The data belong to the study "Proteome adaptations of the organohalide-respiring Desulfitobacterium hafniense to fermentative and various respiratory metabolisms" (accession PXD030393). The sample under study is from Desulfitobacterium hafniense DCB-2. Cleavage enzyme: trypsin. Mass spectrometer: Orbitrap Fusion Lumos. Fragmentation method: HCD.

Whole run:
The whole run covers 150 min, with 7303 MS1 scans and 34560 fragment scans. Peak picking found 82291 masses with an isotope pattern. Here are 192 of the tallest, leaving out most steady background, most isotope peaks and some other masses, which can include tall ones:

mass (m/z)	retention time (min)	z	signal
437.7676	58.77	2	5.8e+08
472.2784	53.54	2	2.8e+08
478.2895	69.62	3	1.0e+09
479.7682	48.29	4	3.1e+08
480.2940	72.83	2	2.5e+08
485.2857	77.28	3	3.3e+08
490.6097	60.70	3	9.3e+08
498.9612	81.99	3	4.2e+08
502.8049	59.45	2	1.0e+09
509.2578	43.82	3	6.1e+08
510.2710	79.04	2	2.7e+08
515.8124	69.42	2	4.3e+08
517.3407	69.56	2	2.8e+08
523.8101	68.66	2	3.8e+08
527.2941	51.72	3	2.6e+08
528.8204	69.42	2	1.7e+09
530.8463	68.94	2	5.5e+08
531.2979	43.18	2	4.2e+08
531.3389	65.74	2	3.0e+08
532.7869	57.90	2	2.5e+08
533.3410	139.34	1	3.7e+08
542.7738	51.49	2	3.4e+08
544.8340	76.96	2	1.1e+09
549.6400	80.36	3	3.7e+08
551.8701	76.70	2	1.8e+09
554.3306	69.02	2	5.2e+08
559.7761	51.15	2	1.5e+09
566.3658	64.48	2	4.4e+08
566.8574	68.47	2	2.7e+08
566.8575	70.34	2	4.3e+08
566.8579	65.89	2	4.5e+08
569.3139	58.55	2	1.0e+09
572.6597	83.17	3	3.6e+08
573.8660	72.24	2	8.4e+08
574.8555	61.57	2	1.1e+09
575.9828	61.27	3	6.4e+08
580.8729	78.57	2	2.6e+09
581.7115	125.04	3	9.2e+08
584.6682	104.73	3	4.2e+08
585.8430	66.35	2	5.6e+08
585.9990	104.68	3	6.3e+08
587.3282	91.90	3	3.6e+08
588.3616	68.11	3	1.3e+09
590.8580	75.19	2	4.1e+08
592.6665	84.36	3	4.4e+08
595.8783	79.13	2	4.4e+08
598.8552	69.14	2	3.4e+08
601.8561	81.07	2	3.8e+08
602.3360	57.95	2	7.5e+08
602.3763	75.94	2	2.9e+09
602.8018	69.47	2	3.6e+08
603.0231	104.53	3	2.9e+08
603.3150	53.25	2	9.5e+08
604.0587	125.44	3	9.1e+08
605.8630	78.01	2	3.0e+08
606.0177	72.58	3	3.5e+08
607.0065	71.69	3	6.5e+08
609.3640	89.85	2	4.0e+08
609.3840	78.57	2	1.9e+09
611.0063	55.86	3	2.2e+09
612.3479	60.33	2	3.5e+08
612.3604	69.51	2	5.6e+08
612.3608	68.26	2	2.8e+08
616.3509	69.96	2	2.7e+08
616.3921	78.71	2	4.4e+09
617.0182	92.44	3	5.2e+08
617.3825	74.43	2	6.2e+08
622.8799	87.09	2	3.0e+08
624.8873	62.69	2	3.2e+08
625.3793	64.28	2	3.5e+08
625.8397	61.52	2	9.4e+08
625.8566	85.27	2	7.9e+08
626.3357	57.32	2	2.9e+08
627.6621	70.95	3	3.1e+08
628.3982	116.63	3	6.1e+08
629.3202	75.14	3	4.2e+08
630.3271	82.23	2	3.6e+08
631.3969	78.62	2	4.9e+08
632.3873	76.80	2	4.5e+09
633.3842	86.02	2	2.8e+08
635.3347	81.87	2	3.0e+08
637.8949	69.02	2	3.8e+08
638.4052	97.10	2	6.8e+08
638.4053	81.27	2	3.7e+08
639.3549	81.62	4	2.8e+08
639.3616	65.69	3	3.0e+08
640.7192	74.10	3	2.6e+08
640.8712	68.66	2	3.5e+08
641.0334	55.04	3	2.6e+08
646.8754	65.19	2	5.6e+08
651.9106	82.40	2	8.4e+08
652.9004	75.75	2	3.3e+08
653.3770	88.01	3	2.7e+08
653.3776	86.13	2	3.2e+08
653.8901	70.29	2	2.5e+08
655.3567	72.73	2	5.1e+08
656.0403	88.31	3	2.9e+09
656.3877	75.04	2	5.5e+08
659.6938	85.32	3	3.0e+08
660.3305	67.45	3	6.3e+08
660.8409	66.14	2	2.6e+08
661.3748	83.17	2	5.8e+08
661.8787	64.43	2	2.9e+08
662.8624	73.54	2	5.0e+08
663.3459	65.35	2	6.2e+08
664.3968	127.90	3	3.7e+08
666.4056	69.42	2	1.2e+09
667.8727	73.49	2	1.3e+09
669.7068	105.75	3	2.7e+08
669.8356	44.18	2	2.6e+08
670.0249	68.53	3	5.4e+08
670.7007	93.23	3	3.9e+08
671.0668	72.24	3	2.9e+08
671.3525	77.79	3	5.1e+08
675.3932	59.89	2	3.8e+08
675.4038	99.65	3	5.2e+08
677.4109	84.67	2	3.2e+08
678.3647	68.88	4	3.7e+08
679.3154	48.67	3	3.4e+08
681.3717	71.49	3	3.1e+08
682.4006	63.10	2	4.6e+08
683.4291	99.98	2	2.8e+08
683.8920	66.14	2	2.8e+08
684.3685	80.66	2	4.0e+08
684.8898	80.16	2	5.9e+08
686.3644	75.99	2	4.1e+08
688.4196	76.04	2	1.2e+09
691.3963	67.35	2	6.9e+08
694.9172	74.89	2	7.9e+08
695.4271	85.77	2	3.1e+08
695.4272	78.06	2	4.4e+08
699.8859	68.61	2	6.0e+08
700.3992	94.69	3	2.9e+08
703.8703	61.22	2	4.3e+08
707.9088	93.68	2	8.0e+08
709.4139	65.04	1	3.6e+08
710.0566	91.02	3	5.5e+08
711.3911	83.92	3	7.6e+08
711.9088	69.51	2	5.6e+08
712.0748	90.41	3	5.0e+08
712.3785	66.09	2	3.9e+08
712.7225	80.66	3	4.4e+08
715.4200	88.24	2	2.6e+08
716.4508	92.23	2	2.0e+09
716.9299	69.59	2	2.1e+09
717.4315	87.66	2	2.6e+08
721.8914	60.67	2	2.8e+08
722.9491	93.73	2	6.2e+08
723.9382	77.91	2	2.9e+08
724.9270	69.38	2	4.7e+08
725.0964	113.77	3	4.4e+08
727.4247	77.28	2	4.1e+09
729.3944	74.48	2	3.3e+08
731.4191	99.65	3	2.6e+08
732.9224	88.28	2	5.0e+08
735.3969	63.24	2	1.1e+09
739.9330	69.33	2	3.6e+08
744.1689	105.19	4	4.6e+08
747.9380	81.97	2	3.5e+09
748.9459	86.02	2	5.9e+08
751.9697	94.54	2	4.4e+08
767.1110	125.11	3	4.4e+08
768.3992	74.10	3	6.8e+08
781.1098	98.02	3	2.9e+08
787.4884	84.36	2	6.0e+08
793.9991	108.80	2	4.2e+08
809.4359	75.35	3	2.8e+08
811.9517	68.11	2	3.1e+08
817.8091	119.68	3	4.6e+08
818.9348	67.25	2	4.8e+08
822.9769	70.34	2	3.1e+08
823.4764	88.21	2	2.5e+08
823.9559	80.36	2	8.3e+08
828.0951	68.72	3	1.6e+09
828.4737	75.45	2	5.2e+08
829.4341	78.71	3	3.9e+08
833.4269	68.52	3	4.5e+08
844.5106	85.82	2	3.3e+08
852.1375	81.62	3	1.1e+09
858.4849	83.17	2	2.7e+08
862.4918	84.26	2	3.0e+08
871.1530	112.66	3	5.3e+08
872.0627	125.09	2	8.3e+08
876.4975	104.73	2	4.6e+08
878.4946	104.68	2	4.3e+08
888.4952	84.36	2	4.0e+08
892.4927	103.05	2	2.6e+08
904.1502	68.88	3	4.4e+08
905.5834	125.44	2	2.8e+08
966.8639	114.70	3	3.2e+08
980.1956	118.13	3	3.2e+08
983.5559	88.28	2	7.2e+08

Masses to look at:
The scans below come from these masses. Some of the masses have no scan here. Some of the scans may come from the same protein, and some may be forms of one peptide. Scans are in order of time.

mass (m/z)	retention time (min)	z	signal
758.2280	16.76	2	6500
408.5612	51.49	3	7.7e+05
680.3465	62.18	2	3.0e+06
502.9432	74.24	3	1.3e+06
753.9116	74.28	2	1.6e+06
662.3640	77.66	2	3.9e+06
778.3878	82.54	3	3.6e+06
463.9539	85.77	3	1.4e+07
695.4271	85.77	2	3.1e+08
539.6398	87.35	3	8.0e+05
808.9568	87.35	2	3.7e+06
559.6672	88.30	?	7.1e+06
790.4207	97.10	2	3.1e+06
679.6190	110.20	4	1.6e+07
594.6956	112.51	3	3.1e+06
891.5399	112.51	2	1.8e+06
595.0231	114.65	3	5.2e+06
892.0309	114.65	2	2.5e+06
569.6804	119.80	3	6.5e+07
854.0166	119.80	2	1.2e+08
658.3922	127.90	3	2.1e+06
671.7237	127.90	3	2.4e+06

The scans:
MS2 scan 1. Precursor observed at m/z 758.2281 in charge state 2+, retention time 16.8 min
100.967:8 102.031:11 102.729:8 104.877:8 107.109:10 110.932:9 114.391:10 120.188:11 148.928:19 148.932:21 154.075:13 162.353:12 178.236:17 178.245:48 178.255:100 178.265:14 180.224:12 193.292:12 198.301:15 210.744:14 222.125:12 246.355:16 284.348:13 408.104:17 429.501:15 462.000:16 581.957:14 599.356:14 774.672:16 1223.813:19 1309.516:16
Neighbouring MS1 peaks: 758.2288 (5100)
Explained peaks: -
Candidates: no peptide assigned

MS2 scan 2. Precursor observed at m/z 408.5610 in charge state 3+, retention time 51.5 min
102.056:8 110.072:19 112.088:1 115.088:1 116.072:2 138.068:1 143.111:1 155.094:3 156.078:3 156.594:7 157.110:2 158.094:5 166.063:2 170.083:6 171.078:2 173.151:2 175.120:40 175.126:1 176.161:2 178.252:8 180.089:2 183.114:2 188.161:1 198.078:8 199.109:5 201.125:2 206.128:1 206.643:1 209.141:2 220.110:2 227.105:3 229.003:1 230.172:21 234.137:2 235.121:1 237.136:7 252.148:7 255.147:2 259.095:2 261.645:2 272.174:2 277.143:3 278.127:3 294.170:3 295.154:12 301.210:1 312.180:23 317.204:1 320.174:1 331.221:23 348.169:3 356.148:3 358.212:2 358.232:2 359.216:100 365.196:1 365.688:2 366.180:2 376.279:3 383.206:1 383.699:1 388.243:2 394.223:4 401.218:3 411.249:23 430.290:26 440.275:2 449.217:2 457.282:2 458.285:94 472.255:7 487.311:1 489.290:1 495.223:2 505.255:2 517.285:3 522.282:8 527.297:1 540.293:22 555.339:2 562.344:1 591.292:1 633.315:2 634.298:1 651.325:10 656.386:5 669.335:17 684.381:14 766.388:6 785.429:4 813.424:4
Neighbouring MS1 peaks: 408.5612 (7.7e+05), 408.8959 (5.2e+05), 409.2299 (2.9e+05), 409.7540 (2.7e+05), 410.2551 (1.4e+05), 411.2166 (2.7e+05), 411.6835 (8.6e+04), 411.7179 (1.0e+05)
Explained peaks: 175.120 y1 +R, 312.180 y2 +H, 156.594 y2++, 411.249 y3 +V, 206.128 y3++, 540.293 y4 +E, 669.335 y5 +E, 766.388 y6 +P, 383.699 y6++, 359.216 b1 +(tmt)-E, 458.285 b2 +V, 555.339 b3 +P, 684.381 b4 +E, 813.424 b5 +E, 157.110 y1-H2O, 158.094 y1-NH3, 294.170 y2-H2O, 295.154 y2-NH3, 394.223 y3-NH3, 522.282 y4-H2O, 261.645 y4-H2O++, 651.325 y5-H2O, 440.275 b2-H2O, 331.221 a1, 430.290 a2, 656.386 a4, 785.429 a5, 199.109 internal PE-CO, 209.141 internal VH-CO, 227.105 internal PE, 237.136 internal VH, 259.095 internal EE, 348.169 internal EVH-H2O, 356.148 internal PEE, 366.180 internal EVH, 495.223 internal EEVH, 102.056 immonium E, 110.072 immonium H, 112.088 immonium R-NH3, 230.172 whole tag
Candidates: {"(tmt)-EVPEEVHR": 0.99}
From: Peptidase C39-like domain-containing protein (Dhaf_4029, B8FT23)

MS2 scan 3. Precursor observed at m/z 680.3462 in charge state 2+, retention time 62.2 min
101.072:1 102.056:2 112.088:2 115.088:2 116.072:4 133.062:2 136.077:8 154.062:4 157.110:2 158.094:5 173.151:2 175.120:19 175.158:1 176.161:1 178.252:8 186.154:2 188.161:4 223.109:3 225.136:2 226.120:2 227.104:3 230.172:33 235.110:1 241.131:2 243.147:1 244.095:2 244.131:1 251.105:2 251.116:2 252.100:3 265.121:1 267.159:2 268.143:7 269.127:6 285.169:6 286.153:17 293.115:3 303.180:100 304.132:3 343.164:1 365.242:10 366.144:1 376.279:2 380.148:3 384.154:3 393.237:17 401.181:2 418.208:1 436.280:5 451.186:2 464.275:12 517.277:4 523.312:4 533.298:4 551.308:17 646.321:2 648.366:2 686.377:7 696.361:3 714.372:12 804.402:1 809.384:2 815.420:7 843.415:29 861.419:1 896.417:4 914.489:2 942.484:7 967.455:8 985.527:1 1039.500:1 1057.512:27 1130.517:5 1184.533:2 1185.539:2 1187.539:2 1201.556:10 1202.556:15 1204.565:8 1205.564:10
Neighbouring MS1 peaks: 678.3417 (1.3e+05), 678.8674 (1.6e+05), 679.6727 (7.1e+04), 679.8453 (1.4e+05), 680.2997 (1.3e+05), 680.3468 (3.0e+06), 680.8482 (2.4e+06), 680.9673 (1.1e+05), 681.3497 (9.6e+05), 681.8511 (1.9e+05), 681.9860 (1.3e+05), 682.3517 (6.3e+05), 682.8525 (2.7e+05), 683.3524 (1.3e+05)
Explained peaks: 175.120 y1 +R, 303.180 y2 +Q, 418.208 y3 +D, 517.277 y4 +V, 646.321 y5 +E, 809.384 y6 +Y, 896.417 y7 +S, 967.455 y8 +A, 393.237 b1 +(tmt)-Y, 464.275 b2 +A, 551.308 b3 +S, 714.372 b4 +Y, 843.415 b5 +E, 942.484 b6 +V, 1057.512 b7 +D, 157.110 y1-H2O, 158.094 y1-NH3, 285.169 y2-H2O, 286.153 y2-NH3, 401.181 y3-NH3, 533.298 b3-H2O, 696.361 b4-H2O, 1039.500 b7-H2O, 365.242 a1, 436.280 a2, 523.312 a3, 686.377 a4, 815.420 a5, 914.489 a6, 223.109 internal SY-CO, 244.095 internal DQ, 251.105 internal SY, 265.121 internal YE-CO, 293.115 internal YE, 343.164 internal VDQ, 380.148 internal SYE, 451.186 internal ASYE, 101.072 immonium Q, 102.056 immonium E, 112.088 immonium R-NH3, 136.077 immonium Y, 230.172 whole tag
Candidates: {"(tmt)-YASYEVDQR": 0.99}
From: Fumarate reductase/succinate dehydrogenase flavoprotein domain protein (Dhaf_1103, B8FZT9)

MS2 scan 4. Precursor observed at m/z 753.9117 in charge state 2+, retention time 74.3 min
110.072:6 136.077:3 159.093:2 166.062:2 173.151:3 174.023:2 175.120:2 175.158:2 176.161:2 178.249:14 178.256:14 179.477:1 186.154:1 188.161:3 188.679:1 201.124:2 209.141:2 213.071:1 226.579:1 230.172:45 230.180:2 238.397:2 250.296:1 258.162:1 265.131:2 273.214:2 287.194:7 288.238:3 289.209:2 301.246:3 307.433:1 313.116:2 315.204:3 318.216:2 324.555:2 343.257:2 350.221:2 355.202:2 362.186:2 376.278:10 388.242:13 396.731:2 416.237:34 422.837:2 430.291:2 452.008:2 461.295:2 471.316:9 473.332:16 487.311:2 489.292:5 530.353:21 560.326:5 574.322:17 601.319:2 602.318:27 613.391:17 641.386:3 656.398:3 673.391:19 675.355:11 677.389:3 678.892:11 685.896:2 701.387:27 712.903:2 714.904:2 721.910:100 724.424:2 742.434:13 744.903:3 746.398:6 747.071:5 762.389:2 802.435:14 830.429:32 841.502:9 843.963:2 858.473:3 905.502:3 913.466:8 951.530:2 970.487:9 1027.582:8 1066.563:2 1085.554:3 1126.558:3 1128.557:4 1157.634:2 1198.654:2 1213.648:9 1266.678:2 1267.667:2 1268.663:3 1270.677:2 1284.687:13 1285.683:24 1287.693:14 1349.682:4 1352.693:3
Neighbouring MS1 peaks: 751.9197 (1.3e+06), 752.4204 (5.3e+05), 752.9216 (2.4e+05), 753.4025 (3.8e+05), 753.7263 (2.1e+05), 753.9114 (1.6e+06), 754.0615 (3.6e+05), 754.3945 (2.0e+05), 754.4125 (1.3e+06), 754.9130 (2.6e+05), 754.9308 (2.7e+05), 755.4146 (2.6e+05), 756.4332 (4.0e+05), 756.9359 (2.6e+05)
Explained peaks: 376.278 y1 +K(tmt), 473.332 y2 +P, 530.353 y3 +G, 677.389 y4 +M(ox), 905.502 y6 +VE, 287.194 b1 +(tmt)-G, 416.237 b2 +E, 602.318 b3 +W, 701.387 b4 +V, 830.429 b5 +E, 613.391 y4-CH4SO, 742.434 y5-CH4SO, 841.502 y6-CH4SO, 1027.582 y7-CH4SO, 913.466 b6-CH4SO, 970.487 b7-CH4SO, 388.242 a2, 574.322 a3, 673.391 a4, 802.435 a5, 721.910 precursor-CH4SO++, 744.903 precursor-H2O++, 159.093 immonium W, 230.172 whole tag
Candidates: {"(tmt)-GEWVEM(ox)GPK(tmt)": 0.99}
From: Fumarate reductase/succinate dehydrogenase flavoprotein domain protein (Dhaf_1103, B8FZT9)

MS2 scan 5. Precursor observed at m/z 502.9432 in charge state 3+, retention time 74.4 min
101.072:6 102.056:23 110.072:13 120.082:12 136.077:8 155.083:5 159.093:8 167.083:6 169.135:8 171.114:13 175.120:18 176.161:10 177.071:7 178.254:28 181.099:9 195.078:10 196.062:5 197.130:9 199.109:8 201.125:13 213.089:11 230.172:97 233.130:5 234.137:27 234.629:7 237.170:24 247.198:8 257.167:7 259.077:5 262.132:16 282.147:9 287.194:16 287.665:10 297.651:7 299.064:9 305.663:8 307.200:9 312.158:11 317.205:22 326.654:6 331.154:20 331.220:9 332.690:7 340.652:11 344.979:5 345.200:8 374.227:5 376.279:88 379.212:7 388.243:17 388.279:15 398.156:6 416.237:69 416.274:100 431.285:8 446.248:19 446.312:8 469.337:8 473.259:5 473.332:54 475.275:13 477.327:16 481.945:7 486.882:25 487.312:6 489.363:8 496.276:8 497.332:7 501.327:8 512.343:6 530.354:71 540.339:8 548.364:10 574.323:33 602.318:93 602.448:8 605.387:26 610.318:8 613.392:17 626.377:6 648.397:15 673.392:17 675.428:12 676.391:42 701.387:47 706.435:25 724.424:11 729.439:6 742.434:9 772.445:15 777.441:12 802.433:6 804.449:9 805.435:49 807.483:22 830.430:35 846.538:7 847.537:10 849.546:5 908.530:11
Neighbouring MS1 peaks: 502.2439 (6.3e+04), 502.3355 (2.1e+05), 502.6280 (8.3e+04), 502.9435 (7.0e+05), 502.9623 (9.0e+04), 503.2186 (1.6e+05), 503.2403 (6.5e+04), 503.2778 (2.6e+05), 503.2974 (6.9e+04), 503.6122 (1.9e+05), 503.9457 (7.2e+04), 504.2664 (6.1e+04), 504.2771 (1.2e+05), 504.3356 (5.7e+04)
Same neutral mass as scan 4, in a different charge state and at about the same time. The peaks in common include scan 4's b1, b2, b3, b4, b5, y1, y2 and y3.
Explained peaks: 376.279 y1 +K(tmt), 473.332 y2 +P, 237.170 y2++, 530.354 y3 +G, 287.194 b1 +(tmt)-G, 416.237 b2 +E, 602.318 b3 +W, 701.387 b4 +V, 830.430 b5 +E, 512.343 y3-H2O, 257.167 y3-NH3++, 613.392 y4-CH4SO, 742.434 y5-CH4SO, 388.243 a2, 574.323 a3, 673.392 a4, 802.433 a5, 102.056 immonium E, 159.093 immonium W, 230.172 whole tag
Candidates: {"(tmt)-GEWVEM(ox)GPK(tmt)": 0.99}
From: Fumarate reductase/succinate dehydrogenase flavoprotein domain protein (Dhaf_1103, B8FZT9)

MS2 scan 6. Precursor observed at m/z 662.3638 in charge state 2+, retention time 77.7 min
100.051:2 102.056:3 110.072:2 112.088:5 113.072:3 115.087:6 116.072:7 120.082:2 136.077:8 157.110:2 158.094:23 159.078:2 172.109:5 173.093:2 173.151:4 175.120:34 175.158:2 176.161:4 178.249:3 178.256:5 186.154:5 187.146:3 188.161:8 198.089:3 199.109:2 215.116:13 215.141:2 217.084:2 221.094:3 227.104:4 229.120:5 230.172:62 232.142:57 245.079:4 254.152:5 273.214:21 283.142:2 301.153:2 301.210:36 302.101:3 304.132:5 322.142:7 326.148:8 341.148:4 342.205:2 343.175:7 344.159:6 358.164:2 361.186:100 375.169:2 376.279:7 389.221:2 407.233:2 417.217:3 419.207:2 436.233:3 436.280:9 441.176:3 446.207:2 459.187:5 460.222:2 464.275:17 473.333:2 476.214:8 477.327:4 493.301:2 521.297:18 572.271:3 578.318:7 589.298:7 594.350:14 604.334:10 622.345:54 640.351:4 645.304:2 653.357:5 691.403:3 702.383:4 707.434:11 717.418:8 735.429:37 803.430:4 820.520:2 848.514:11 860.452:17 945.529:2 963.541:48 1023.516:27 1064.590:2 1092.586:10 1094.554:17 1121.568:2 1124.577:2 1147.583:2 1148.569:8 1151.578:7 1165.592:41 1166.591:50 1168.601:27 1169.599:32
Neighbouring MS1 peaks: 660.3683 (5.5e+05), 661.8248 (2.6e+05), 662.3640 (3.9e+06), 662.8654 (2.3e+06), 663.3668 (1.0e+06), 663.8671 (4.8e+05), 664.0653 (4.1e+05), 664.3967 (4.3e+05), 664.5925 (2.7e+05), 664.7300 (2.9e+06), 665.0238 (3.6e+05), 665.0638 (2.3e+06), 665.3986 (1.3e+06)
Explained peaks: 175.120 y1 +R, 232.142 y2 +G, 361.186 y3 +E, 476.214 y4 +D, 589.298 y5 +L, 702.383 y6 +I, 803.430 y7 +T, 860.452 y8 +G, 1023.516 y9 +Y, 301.210 b1 +(tmt)-A, 464.275 b2 +Y, 521.297 b3 +G, 622.345 b4 +T, 735.429 b5 +I, 848.514 b6 +L, 963.541 b7 +D, 1092.586 b8 +E, 157.110 y1-H2O, 158.094 y1-NH3, 215.116 y2-NH3, 343.175 y3-H2O, 344.159 y3-NH3, 459.187 y4-NH3, 572.271 y5-NH3, 604.334 b4-H2O, 717.418 b5-H2O, 945.529 b7-H2O, 273.214 a1, 436.280 a2, 493.301 a3, 594.350 a4, 707.434 a5, 820.520 a6, 1064.590 a8, 653.357 precursor-H2O++, 159.078 internal GT, 187.146 internal TI-CO, 215.141 internal TI, 217.084 internal DE-CO, 221.094 internal YG, 229.120 internal LD, 245.079 internal DE, 302.101 internal DEG, 304.132 internal YGT-H2O, 322.142 internal YGT, 342.205 internal ILD, 358.164 internal LDE, 102.056 immonium E, 112.088 immonium R-NH3, 136.077 immonium Y, 230.172 whole tag
Candidates: {"(tmt)-AYGTILDEGR": 0.99}
From: Peptidase C39-like domain-containing protein (Dhaf_4029, B8FT23)

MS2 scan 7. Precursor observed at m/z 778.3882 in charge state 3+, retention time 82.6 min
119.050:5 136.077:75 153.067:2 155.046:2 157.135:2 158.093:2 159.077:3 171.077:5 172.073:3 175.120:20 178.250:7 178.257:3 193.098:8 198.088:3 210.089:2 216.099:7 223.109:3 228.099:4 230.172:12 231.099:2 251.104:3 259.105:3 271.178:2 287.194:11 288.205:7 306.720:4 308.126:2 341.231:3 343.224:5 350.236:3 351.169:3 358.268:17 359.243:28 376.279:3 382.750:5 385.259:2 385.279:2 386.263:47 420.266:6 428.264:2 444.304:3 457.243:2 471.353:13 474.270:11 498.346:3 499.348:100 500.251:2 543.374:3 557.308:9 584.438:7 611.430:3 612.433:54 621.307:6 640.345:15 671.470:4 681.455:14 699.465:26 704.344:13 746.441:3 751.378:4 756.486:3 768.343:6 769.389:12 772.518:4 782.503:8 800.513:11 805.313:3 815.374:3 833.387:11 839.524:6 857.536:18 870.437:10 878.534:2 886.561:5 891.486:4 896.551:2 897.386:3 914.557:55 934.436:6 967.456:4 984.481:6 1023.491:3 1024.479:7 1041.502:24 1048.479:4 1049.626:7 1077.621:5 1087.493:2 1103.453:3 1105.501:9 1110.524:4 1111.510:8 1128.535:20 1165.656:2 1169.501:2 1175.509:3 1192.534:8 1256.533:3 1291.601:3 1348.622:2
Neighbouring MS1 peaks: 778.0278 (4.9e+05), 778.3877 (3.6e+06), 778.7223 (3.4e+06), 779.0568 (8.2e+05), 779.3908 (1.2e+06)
Explained peaks: 175.120 y1 +R, 288.205 y2 +L, 359.243 y3 +A, 474.270 y4 +D, 621.307 y5 +M(ox), 768.343 y6 +M(ox), 897.386 y7 +E, 1169.501 y10 +GNT, 1256.533 y11 +S, 287.194 b1 +(tmt)-G, 386.263 b2 +V, 499.348 b3 +I, 612.433 b4 +I, 699.465 b5 +S, 800.513 b6 +T, 857.536 b7 +G, 914.557 b8 +G, 1077.621 b9 +Y, 158.093 y1-NH3, 271.178 y2-NH3, 341.231 y3-H2O, 457.243 y4-NH3, 557.308 y5-CH4SO, 704.344 y6-CH4SO, 833.387 y7-CH4SO, 934.436 y8-CH4SO, 1048.479 y9-CH4SO, 1105.501 y10-CH4SO, 1192.534 y11-CH4SO, 681.455 b5-H2O, 782.503 b6-H2O, 839.524 b7-H2O, 896.551 b8-H2O, 358.268 a2, 471.353 a3, 584.438 a4, 671.470 a5, 772.518 a6, 886.561 a8, 1049.626 a9, 159.077 internal TG, 172.073 internal GN, 198.088 internal NT-H2O, 216.099 internal NT, 223.109 internal YS-CO, 231.099 internal TE, 251.104 internal YS, 259.105 internal SGN, 308.126 internal GYS, 136.077 immonium Y, 230.172 whole tag
Candidates: {"(tmt)-GVIISTGGYSGNTEM(ox)M(ox)DALR": 0.99}
From: Fumarate reductase/succinate dehydrogenase flavoprotein domain protein (Dhaf_1103, B8FZT9)

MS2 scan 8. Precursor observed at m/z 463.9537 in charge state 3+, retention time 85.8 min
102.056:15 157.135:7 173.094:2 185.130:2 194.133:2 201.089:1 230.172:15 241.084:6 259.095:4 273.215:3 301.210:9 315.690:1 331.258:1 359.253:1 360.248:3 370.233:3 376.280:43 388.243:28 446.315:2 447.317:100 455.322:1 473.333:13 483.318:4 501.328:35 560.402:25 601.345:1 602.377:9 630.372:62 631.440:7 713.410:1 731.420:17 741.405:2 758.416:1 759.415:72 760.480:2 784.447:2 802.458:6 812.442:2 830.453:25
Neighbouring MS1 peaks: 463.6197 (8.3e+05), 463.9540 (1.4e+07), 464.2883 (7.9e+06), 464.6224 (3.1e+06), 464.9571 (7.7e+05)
Explained peaks: 376.280 y1 +K(tmt), 447.317 y2 +A, 560.402 y3 +L, 631.440 y4 +A, 760.480 y5 +E, 301.210 b1 +(tmt)-A, 388.243 b2 +S, 501.328 b3 +I, 630.372 b4 +E, 759.415 b5 +E, 830.453 b6 +A, 359.253 y1-NH3, 370.233 b2-H2O, 483.318 b3-H2O, 741.405 b5-H2O, 812.442 b6-H2O, 273.215 a1, 360.248 a2, 473.333 a3, 602.377 a4, 731.420 a5, 802.458 a6, 157.135 internal AL-CO, 173.094 internal EA-CO, 185.130 internal AL, 201.089 internal EA, 241.084 internal EE-H2O, 259.095 internal EE, 102.056 immonium E, 230.172 whole tag
Candidates: {"(tmt)-ASIEEALAK(tmt)": 0.99}
From: Histone family protein DNA-binding protein (Dhaf_0135, B8FZC1)

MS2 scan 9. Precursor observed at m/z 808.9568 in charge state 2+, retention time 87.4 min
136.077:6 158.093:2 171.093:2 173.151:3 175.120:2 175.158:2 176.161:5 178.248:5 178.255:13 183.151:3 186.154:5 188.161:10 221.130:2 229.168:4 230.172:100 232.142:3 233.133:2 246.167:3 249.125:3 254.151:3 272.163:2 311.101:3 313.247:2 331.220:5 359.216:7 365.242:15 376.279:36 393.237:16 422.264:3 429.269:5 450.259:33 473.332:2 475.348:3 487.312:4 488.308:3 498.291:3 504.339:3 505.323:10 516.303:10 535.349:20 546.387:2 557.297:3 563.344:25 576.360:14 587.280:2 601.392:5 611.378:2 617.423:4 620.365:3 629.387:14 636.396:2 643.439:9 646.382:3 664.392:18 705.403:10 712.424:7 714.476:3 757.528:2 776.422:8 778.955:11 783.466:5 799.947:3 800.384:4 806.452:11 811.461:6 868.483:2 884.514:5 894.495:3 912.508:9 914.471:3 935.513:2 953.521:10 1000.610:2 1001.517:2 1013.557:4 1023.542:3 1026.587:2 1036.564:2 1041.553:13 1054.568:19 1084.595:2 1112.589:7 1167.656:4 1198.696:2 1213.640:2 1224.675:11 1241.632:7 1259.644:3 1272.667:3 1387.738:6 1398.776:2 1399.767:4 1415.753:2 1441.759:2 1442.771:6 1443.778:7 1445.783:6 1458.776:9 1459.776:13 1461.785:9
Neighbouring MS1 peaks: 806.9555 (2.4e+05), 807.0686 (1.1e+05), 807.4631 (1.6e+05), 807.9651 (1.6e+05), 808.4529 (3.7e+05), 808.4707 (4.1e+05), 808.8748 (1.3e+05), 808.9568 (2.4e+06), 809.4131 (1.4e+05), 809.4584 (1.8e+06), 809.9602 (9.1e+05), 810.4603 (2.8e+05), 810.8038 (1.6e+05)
Explained peaks: 376.279 y1 +K(tmt), 505.323 y2 +E, 576.360 y3 +A, 705.403 y4 +E, 806.452 y5 +T, 953.521 y6 +F, 1054.568 y7 +T, 1167.656 y8 +I, 1224.675 y9 +G, 393.237 b1 +(tmt)-Y, 450.259 b2 +G, 563.344 b3 +I, 664.392 b4 +T, 811.461 b5 +F, 912.508 b6 +T, 1041.553 b7 +E, 1112.589 b8 +A, 1241.632 b9 +E, 487.312 y2-H2O, 935.513 y6-H2O, 1036.564 y7-H2O, 646.382 b4-H2O, 894.495 b6-H2O, 1023.542 b7-H2O, 365.242 a1, 422.264 a2, 535.349 a3, 636.396 a4, 783.466 a5, 884.514 a6, 1013.557 a7, 1084.595 a8, 1213.640 a9, 799.947 precursor-H2O++, 221.130 internal TF-CO, 249.125 internal TF, 254.151 internal GIT-H2O, 272.163 internal GIT, 136.077 immonium Y, 230.172 whole tag
Candidates: {"(tmt)-YGITFTEAEK(tmt)": 0.99}
From: Fumarate reductase/succinate dehydrogenase flavoprotein domain protein (Dhaf_1103, B8FZT9)

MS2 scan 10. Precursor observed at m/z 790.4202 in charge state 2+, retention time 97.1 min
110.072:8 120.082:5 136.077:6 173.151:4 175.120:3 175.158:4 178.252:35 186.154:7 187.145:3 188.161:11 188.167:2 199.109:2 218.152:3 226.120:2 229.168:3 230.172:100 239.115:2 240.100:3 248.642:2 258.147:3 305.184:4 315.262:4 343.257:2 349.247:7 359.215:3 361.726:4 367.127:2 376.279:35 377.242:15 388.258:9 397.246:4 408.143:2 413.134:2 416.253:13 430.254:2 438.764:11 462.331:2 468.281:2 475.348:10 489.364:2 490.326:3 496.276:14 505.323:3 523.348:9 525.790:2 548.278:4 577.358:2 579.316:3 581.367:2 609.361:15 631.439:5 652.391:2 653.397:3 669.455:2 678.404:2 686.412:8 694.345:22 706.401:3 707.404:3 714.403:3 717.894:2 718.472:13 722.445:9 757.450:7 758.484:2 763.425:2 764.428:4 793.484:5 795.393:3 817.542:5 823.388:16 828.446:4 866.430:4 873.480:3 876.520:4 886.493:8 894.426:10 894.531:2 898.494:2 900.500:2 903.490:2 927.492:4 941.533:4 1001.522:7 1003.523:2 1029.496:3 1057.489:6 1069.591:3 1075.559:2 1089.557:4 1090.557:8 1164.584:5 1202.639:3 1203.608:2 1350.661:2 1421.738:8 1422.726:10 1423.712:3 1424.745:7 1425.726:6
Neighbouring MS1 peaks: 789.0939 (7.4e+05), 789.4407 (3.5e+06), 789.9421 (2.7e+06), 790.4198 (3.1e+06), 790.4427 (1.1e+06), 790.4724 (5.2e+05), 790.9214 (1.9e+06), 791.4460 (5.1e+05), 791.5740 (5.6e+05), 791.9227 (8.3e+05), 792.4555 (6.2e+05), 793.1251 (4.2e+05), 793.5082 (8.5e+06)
Explained peaks: 376.279 y1 +K(tmt), 523.348 y2 +F, 686.412 y3 +Y, 757.450 y4 +A, 886.493 y5 +E, 1001.522 y6 +D, 1164.584 y7 +Y, 416.253 b1 +(tmt)-W, 579.316 b2 +Y, 694.345 b3 +D, 823.388 b4 +E, 894.426 b5 +A, 1057.489 b6 +Y, 388.258 a1, 795.393 a4, 866.430 a5, 1029.496 a6, 408.143 internal YDE, 120.082 immonium F, 136.077 immonium Y, 230.172 whole tag
Candidates: {"(tmt)-WYDEAYFK(tmt)": 0.99}
From: Fumarate reductase/succinate dehydrogenase flavoprotein domain protein (Dhaf_1103, B8FZT9)
Another precursor seems to contribute: (tmt)-FISEGYFEK(tmt), charge 2, m/z 789.44; its peaks: 490.326 b2, 505.323 y2, 577.358 b3, 652.391 y3, 706.401 b4, 763.425 b5

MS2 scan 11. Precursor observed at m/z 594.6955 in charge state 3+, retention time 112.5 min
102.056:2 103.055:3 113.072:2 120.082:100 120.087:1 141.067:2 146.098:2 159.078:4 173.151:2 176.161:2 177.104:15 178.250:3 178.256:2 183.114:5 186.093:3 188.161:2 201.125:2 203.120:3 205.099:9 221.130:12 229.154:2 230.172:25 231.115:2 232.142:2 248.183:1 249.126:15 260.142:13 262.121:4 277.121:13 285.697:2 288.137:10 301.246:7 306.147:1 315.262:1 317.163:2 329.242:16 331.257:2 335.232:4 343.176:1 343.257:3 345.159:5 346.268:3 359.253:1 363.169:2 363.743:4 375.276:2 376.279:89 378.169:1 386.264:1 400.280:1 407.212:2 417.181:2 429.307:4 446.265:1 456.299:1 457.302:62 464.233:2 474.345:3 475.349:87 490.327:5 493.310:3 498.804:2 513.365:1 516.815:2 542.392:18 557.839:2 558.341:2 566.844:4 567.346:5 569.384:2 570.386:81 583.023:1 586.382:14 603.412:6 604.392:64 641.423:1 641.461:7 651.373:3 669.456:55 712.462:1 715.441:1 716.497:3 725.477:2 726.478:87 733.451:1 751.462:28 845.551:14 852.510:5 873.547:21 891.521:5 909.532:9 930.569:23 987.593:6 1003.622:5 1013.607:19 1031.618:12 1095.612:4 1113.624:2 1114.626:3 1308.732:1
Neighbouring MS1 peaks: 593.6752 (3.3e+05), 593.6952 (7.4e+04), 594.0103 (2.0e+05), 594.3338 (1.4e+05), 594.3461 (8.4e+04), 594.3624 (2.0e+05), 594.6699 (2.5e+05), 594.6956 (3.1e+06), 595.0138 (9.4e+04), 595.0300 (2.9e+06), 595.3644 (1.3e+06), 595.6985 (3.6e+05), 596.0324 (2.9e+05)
Explained peaks: 376.279 y1 +K(tmt), 475.349 y2 +V, 604.392 y3 +E, 751.462 y4 +F, 852.510 y5 +T, 909.532 y6 +G, 1113.624 y8 +GF, 329.242 b1 +(tmt)-V, 457.302 b2 +Q, 570.386 b3 +L, 669.456 b4 +V, 726.478 b5 +G, 873.547 b6 +F, 930.569 b7 +G, 1031.618 b8 +T, 359.253 y1-NH3, 586.382 y3-H2O, 733.451 y4-H2O, 891.521 y6-H2O, 446.265 y6-H2O++, 1095.612 y8-H2O, 1013.607 b8-H2O, 301.246 a1, 429.307 a2, 542.392 a3, 641.461 a4, 845.551 a6, 1003.622 a8, 141.067 internal GT-H2O, 159.078 internal GT, 177.104 internal GF-CO, 205.099 internal GF, 221.130 internal TF-CO, 231.115 internal TF-H2O, 249.126 internal TF, 262.121 internal GFG, 277.121 internal FE, 288.137 internal FGT-H2O, 306.147 internal FGT, 363.169 internal GFGT, 378.169 internal TFE, 102.056 immonium E, 120.082 immonium F, 230.172 whole tag
Candidates: {"(tmt)-VQLVGFGTFEVK(tmt)": 0.99}
From: Histone family protein DNA-binding protein (Dhaf_0135, B8FZC1)

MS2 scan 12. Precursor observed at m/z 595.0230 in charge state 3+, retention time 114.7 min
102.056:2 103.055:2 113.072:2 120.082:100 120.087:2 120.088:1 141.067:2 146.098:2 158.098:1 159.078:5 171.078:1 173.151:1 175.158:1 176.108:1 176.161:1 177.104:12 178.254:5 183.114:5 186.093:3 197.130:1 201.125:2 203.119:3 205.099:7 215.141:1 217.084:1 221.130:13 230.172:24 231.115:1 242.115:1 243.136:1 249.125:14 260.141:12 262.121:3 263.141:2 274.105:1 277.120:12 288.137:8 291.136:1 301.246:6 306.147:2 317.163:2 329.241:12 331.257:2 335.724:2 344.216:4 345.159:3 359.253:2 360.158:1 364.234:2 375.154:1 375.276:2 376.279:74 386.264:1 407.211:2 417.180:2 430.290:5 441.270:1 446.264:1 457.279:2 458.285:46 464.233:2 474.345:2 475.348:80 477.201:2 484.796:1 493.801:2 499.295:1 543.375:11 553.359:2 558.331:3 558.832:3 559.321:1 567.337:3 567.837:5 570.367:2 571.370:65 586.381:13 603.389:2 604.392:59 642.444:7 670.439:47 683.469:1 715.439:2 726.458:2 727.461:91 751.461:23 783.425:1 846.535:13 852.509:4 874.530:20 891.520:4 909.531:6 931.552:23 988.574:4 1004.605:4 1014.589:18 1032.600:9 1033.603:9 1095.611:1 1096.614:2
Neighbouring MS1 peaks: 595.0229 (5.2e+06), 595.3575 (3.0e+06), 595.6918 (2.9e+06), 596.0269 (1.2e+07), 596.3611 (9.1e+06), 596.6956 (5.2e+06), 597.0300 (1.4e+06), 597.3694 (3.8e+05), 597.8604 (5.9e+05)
Relative to scan 11, this peptide measures about 0.98 Da heavier. Shared peaks include scan 11's b1, y1, y2, y3, y4, y5 and y6. Moved by the same mass: that scan's b2 to 458.285, b3 to 571.370, b4 to 670.439, b5 to 727.461, b6 to 874.530.
Explained peaks: 376.279 y1 +K(tmt), 475.348 y2 +V, 604.392 y3 +E, 751.461 y4 +F, 852.509 y5 +T, 909.531 y6 +G, 329.241 b1 +(tmt)-V, 458.285 b2 +Q(deam), 571.370 b3 +L, 670.439 b4 +V, 727.461 b5 +G, 874.530 b6 +F, 931.552 b7 +G, 1032.600 b8 +T, 359.253 y1-NH3, 586.381 y3-H2O, 891.520 y6-H2O, 446.264 y6-H2O++, 1095.611 y8-H2O, 553.359 b3-H2O, 1014.589 b8-H2O, 301.246 a1, 430.290 a2, 543.375 a3, 642.444 a4, 846.535 a6, 1004.605 a8, 141.067 internal GT-H2O, 159.078 internal GT, 177.104 internal GF-CO, 205.099 internal GF, 215.141 internal Q(deam)L-CO, 221.130 internal TF-CO, 231.115 internal TF-H2O, 243.136 internal Q(deam)L, 249.125 internal TF, 262.121 internal GFG, 277.120 internal FE, 288.137 internal FGT-H2O, 306.147 internal FGT, 102.056 immonium E, 120.082 immonium F, 230.172 whole tag, 1033.603 b8 iso1, 1096.614 y8-H2O iso1
Candidates: {"(tmt)-VQ(deam)LVGFGTFEVK(tmt)": 0.99}
From: Histone family protein DNA-binding protein (Dhaf_0135, B8FZC1)

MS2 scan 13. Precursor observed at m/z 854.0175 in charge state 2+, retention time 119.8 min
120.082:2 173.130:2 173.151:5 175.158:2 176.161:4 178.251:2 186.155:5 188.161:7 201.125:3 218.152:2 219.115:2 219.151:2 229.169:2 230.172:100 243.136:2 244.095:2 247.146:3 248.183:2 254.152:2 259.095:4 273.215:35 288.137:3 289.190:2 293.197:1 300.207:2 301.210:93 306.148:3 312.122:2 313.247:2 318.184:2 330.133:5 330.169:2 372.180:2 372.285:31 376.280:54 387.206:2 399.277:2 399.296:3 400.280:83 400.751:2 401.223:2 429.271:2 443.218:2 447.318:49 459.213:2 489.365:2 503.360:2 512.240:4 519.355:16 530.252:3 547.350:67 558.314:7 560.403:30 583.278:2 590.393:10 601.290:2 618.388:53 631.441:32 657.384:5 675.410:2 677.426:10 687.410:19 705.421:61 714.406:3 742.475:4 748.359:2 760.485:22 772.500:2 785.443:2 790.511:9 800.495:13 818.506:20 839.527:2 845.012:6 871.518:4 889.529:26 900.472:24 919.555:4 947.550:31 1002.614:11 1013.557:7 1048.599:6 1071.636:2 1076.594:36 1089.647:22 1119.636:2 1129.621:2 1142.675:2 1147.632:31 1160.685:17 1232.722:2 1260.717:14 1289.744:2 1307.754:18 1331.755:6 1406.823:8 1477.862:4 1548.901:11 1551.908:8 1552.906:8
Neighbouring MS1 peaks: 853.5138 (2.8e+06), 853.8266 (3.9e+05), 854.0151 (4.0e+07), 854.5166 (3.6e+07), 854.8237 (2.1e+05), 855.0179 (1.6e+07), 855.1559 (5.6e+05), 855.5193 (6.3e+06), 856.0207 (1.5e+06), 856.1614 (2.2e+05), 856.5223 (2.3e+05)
Against scan 8, the neutral mass is about 317.18 Da heavier. The peaks in common include scan 8's b1, y1, y2, y3, y4 and y5. Shifted by that mass: that scan's b2 to 705.421 (b5 here), b3 to 818.506 (b6 here), b4 to 947.550 (b7 here), b5 to 1076.594 (b8 here), b6 to 1147.632 (b9 here).
Explained peaks: 376.280 y1 +K(tmt), 447.318 y2 +A, 560.403 y3 +L, 631.441 y4 +A, 760.485 y5 +E, 889.529 y6 +E, 1002.614 y7 +I, 1089.647 y8 +S, 1160.685 y9 +A, 1307.754 y10 +F, 1406.823 y11 +V, 301.210 b1 +(tmt)-A, 400.280 b2 +V, 547.350 b3 +F, 618.388 b4 +A, 705.421 b5 +S, 818.506 b6 +I, 947.550 b7 +E, 1076.594 b8 +E, 1147.632 b9 +A, 1260.717 b10 +L, 1331.755 b11 +A, 742.475 y5-H2O, 871.518 y6-H2O, 1071.636 y8-H2O, 1142.675 y9-H2O, 1289.744 y10-H2O, 687.410 b5-H2O, 800.495 b6-H2O, 1129.621 b9-H2O, 273.215 a1, 372.285 a2, 519.355 a3, 590.393 a4, 677.426 a5, 790.511 a6, 919.555 a7, 1048.599 a8, 1119.636 a9, 1232.722 a10, 845.012 precursor-H2O++, 173.130 internal SI-CO, 201.125 internal SI, 219.115 internal FA, 219.151 internal VF-CO, 243.136 internal IE, 247.146 internal VF, 259.095 internal EE, 288.137 internal FAS-H2O, 306.148 internal FAS, 312.122 internal EEA-H2O, 318.184 internal VFA, 330.133 internal EEA, 330.169 internal SIE, 372.180 internal IEE, 443.218 internal IEEA, 459.213 internal SIEE, 120.082 immonium F, 230.172 whole tag
Candidates: {"(tmt)-AVFASIEEALAK(tmt)": 0.99}
From: Histone family protein DNA-binding protein (Dhaf_0135, B8FZC1)

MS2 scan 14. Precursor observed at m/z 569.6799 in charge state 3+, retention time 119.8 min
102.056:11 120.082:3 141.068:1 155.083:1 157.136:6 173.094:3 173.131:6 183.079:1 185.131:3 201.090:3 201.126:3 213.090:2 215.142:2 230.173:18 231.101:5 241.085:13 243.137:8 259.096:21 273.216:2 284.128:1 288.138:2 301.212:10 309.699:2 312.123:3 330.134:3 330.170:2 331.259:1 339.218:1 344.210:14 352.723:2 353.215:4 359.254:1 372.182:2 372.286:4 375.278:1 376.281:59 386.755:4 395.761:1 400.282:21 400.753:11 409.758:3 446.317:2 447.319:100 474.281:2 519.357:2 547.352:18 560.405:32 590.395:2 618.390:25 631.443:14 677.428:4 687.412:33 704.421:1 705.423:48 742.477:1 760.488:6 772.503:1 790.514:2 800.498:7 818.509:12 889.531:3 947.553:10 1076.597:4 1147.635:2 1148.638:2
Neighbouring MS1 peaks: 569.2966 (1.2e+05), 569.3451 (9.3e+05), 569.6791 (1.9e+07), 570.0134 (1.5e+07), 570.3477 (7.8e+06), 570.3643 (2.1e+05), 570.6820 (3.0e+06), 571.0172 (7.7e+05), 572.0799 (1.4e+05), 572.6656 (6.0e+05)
Same neutral mass as scan 13, at another charge and at about the same time. The peaks in common include scan 13's b8, b9, y1, y2, y3, y4, y5 and y6.
Explained peaks: 376.281 y1 +K(tmt), 447.319 y2 +A, 560.405 y3 +L, 631.443 y4 +A, 760.488 y5 +E, 889.531 y6 +E, 301.212 b1 +(tmt)-A, 400.282 b2 +V, 547.352 b3 +F, 618.390 b4 +A, 705.423 b5 +S, 818.509 b6 +I, 947.553 b7 +E, 1076.597 b8 +E, 1147.635 b9 +A, 359.254 y1-NH3, 742.477 y5-H2O, 687.412 b5-H2O, 800.498 b6-H2O, 273.216 a1, 372.286 a2, 519.357 a3, 590.395 a4, 677.428 a5, 790.514 a6, 157.136 internal AL-CO, 173.094 internal EA-CO, 173.131 internal SI-CO, 183.079 internal EA-H2O, 185.131 internal AL, 201.090 internal EA, 201.126 internal SI, 215.142 internal IE-CO, 231.101 internal EE-CO, 241.085 internal EE-H2O, 243.137 internal IE, 259.096 internal EE, 312.123 internal EEA-H2O, 330.134 internal EEA, 330.170 internal SIE, 372.182 internal IEE, 102.056 immonium E, 120.082 immonium F, 230.173 whole tag, 1148.638 b9 iso1
Candidates: {"(tmt)-AVFASIEEALAK(tmt)": 0.99}
From: Histone family protein DNA-binding protein (Dhaf_0135, B8FZC1)

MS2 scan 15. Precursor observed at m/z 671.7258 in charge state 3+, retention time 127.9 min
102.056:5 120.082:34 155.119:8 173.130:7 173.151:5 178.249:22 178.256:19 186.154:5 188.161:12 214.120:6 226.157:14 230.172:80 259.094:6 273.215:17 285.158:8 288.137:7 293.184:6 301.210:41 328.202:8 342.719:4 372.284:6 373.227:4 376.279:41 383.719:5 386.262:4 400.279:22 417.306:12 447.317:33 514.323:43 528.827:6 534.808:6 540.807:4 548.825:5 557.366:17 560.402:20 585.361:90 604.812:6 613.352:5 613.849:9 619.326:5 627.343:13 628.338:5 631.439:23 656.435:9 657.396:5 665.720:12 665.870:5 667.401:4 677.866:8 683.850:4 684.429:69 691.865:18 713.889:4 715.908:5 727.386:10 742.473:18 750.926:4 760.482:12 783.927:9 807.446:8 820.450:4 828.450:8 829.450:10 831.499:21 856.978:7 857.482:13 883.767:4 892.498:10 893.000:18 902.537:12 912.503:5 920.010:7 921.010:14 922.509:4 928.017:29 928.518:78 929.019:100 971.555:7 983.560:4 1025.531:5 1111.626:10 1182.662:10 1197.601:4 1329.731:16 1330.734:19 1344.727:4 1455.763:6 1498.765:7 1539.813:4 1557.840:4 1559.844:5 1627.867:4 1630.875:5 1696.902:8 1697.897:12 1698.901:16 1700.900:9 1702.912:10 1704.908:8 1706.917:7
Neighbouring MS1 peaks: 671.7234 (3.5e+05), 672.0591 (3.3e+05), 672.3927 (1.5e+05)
Compared with scan 13, this peptide measures about 306.14 Da heavier. Shared peaks include that scan's b1, b2, y1, y2, y3, y4 and y5.
Explained peaks: 376.279 y1 +K(tmt), 447.317 y2 +A, 560.402 y3 +L, 631.439 y4 +A, 760.482 y5 +E, 1111.626 y8 +SIE(na), 1182.662 y9 +A, 1329.731 y10 +F, 807.446 y13++ +NAV, 856.978 y14++ +V, 301.210 b1 +(tmt)-A, 400.279 b2 +V, 514.323 b3 +N, 585.361 b4 +A, 684.429 b5 +V, 831.499 b6 +F, 902.537 b7 +A, 742.473 y5-H2O, 667.401 b5-NH3, 971.555 b8-H2O, 273.215 a1, 372.284 a2, 557.366 a4, 656.435 a5, 665.720 precursor-H2O+++, 214.120 internal VN, 285.158 internal VNA, 102.056 immonium E, 120.082 immonium F, 230.172 whole tag, 857.482 y14++ iso1, 1330.734 y10 iso1
Candidates: {"(tmt)-AVNAVFASIEEALAK(tmt) with a sodium ion in place of a proton (+21.982 Da); the site is not settled": 0.90}
From: Histone family protein DNA-binding protein (Dhaf_0135, B8FZC1)

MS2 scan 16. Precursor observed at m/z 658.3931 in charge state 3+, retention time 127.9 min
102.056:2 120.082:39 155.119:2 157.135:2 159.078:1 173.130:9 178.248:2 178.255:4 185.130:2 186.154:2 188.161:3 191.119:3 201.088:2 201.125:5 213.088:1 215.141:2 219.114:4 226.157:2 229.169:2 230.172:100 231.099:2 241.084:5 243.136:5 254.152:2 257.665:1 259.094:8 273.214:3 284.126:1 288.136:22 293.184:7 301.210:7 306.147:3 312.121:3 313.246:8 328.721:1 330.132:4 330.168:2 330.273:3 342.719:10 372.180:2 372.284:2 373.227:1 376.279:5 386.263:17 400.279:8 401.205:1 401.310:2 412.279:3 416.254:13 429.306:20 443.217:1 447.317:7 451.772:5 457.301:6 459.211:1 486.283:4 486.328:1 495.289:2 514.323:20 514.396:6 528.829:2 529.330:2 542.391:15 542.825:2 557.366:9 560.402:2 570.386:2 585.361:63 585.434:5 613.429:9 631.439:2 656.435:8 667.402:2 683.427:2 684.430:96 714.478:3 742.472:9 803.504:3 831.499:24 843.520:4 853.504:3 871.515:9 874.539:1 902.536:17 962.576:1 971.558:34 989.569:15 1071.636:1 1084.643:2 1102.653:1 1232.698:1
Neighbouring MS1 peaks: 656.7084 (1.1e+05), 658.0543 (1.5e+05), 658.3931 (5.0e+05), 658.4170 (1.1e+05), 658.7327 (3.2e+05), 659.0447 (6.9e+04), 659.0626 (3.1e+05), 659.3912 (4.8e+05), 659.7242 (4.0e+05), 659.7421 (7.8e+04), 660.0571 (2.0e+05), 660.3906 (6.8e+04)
Explained peaks: 376.279 y1 +K(tmt), 447.317 y2 +A, 560.402 y3 +L, 631.439 y4 +A, 742.472 y5 +E(-h2o), 871.515 y6 +E, 1071.636 y8 +SI, 301.210 b1 +(tmt)-A, 400.279 b2 +V, 514.323 b3 +N, 585.361 b4 +A, 684.430 b5 +V, 831.499 b6 +F, 902.536 b7 +A, 989.569 b8 +S, 1102.653 b9 +I, 429.306 y2-H2O, 542.391 y3-H2O, 613.429 y4-H2O, 853.504 y6-H2O, 667.402 b5-NH3, 971.558 b8-H2O, 1084.643 b9-H2O, 273.214 a1, 372.284 a2, 486.328 a3, 557.366 a4, 656.435 a5, 803.504 a6, 874.539 a7, 157.135 internal AL-CO, 159.078 internal AS, 173.130 internal SI-CO, 185.130 internal AL, 191.119 internal FA-CO, 201.125 internal SI, 213.088 internal EE(-h2o)-CO, 215.141 internal IE-CO, 219.114 internal FA, 241.084 internal EE(-h2o), 243.136 internal IE, 288.136 internal FAS-H2O, 306.147 internal FAS, 312.121 internal EE(-h2o)A, 330.168 internal SIE, 401.205 internal ASIE, 102.056 immonium E, 120.082 immonium F, 230.172 whole tag
Candidates: {"(tmt)-AVNAVFASIEE(-h2o)ALAK(tmt)": 0.50, "(tmt)-AVNAVFASIE(-h2o)EALAK(tmt)": 0.15}
The site of the modification is ambiguous.
From: Histone family protein DNA-binding protein (Dhaf_0135, B8FZC1), if the peptide is right

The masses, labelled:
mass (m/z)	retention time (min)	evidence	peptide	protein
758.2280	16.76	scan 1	not assigned	-
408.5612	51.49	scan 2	(tmt)-EVPEEVHR	Peptidase C39-like domain-containing protein (B8FT23)
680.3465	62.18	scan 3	(tmt)-YASYEVDQR	Fumarate reductase/succinate dehydrogenase flavoprotein domain protein (B8FZT9)
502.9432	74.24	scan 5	(tmt)-GEWVEM(ox)GPK(tmt)	Fumarate reductase/succinate dehydrogenase flavoprotein domain protein (B8FZT9)
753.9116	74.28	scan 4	(tmt)-GEWVEM(ox)GPK(tmt)	Fumarate reductase/succinate dehydrogenase flavoprotein domain protein (B8FZT9)
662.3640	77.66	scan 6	(tmt)-AYGTILDEGR	Peptidase C39-like domain-containing protein (B8FT23)
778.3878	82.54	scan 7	(tmt)-GVIISTGGYSGNTEM(ox)M(ox)DALR	Fumarate reductase/succinate dehydrogenase flavoprotein domain protein (B8FZT9)
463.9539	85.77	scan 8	(tmt)-ASIEEALAK(tmt)	Histone family protein DNA-binding protein (B8FZC1)
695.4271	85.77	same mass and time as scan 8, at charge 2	(tmt)-ASIEEALAK(tmt)	Histone family protein DNA-binding protein (B8FZC1)
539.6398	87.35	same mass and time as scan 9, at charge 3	(tmt)-YGITFTEAEK(tmt)	Fumarate reductase/succinate dehydrogenase flavoprotein domain protein (B8FZT9)
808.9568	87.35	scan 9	(tmt)-YGITFTEAEK(tmt)	Fumarate reductase/succinate dehydrogenase flavoprotein domain protein (B8FZT9)
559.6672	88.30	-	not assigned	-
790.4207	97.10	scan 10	(tmt)-WYDEAYFK(tmt)	Fumarate reductase/succinate dehydrogenase flavoprotein domain protein (B8FZT9)
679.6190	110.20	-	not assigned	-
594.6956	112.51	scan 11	(tmt)-VQLVGFGTFEVK(tmt)	Histone family protein DNA-binding protein (B8FZC1)
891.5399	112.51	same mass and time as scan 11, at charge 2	(tmt)-VQLVGFGTFEVK(tmt)	Histone family protein DNA-binding protein (B8FZC1)
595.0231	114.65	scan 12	(tmt)-VQ(deam)LVGFGTFEVK(tmt)	Histone family protein DNA-binding protein (B8FZC1)
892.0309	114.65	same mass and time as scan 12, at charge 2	(tmt)-VQ(deam)LVGFGTFEVK(tmt)	Histone family protein DNA-binding protein (B8FZC1)
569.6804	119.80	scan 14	(tmt)-AVFASIEEALAK(tmt)	Histone family protein DNA-binding protein (B8FZC1)
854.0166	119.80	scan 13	(tmt)-AVFASIEEALAK(tmt)	Histone family protein DNA-binding protein (B8FZC1)
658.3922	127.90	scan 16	(tmt)-AVNAVFASIEE(-h2o)ALAK(tmt) (only a guess)	Histone family protein DNA-binding protein (B8FZC1), if the peptide is right
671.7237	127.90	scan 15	(tmt)-AVNAVFASIEEALAK(tmt) + a sodium ion in place of a proton (+21.982 Da) (site open)	Histone family protein DNA-binding protein (B8FZC1)

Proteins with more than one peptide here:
- Scans 2 and 6: 2 peptides of Peptidase C39-like domain-containing protein (Dhaf_4029, B8FT23). These scans cover residues 115-122 and 176-185 of its 213 residues.
- Scans 3, 4, 5, 7, 9 and 10: 5 peptides of Fumarate reductase/succinate dehydrogenase flavoprotein domain protein (Dhaf_1103, B8FZT9). These scans cover residues 59-66, 133-142, 152-160, 212-220 and 280-299 of its 598 residues.
- Scans 8, 11, 12, 13, 14 and 15: 4 peptides of Histone family protein DNA-binding protein (Dhaf_0135, B8FZC1). These scans cover residues 24-38 and 42-53 of its 91 residues. Scan 16 may belong here too.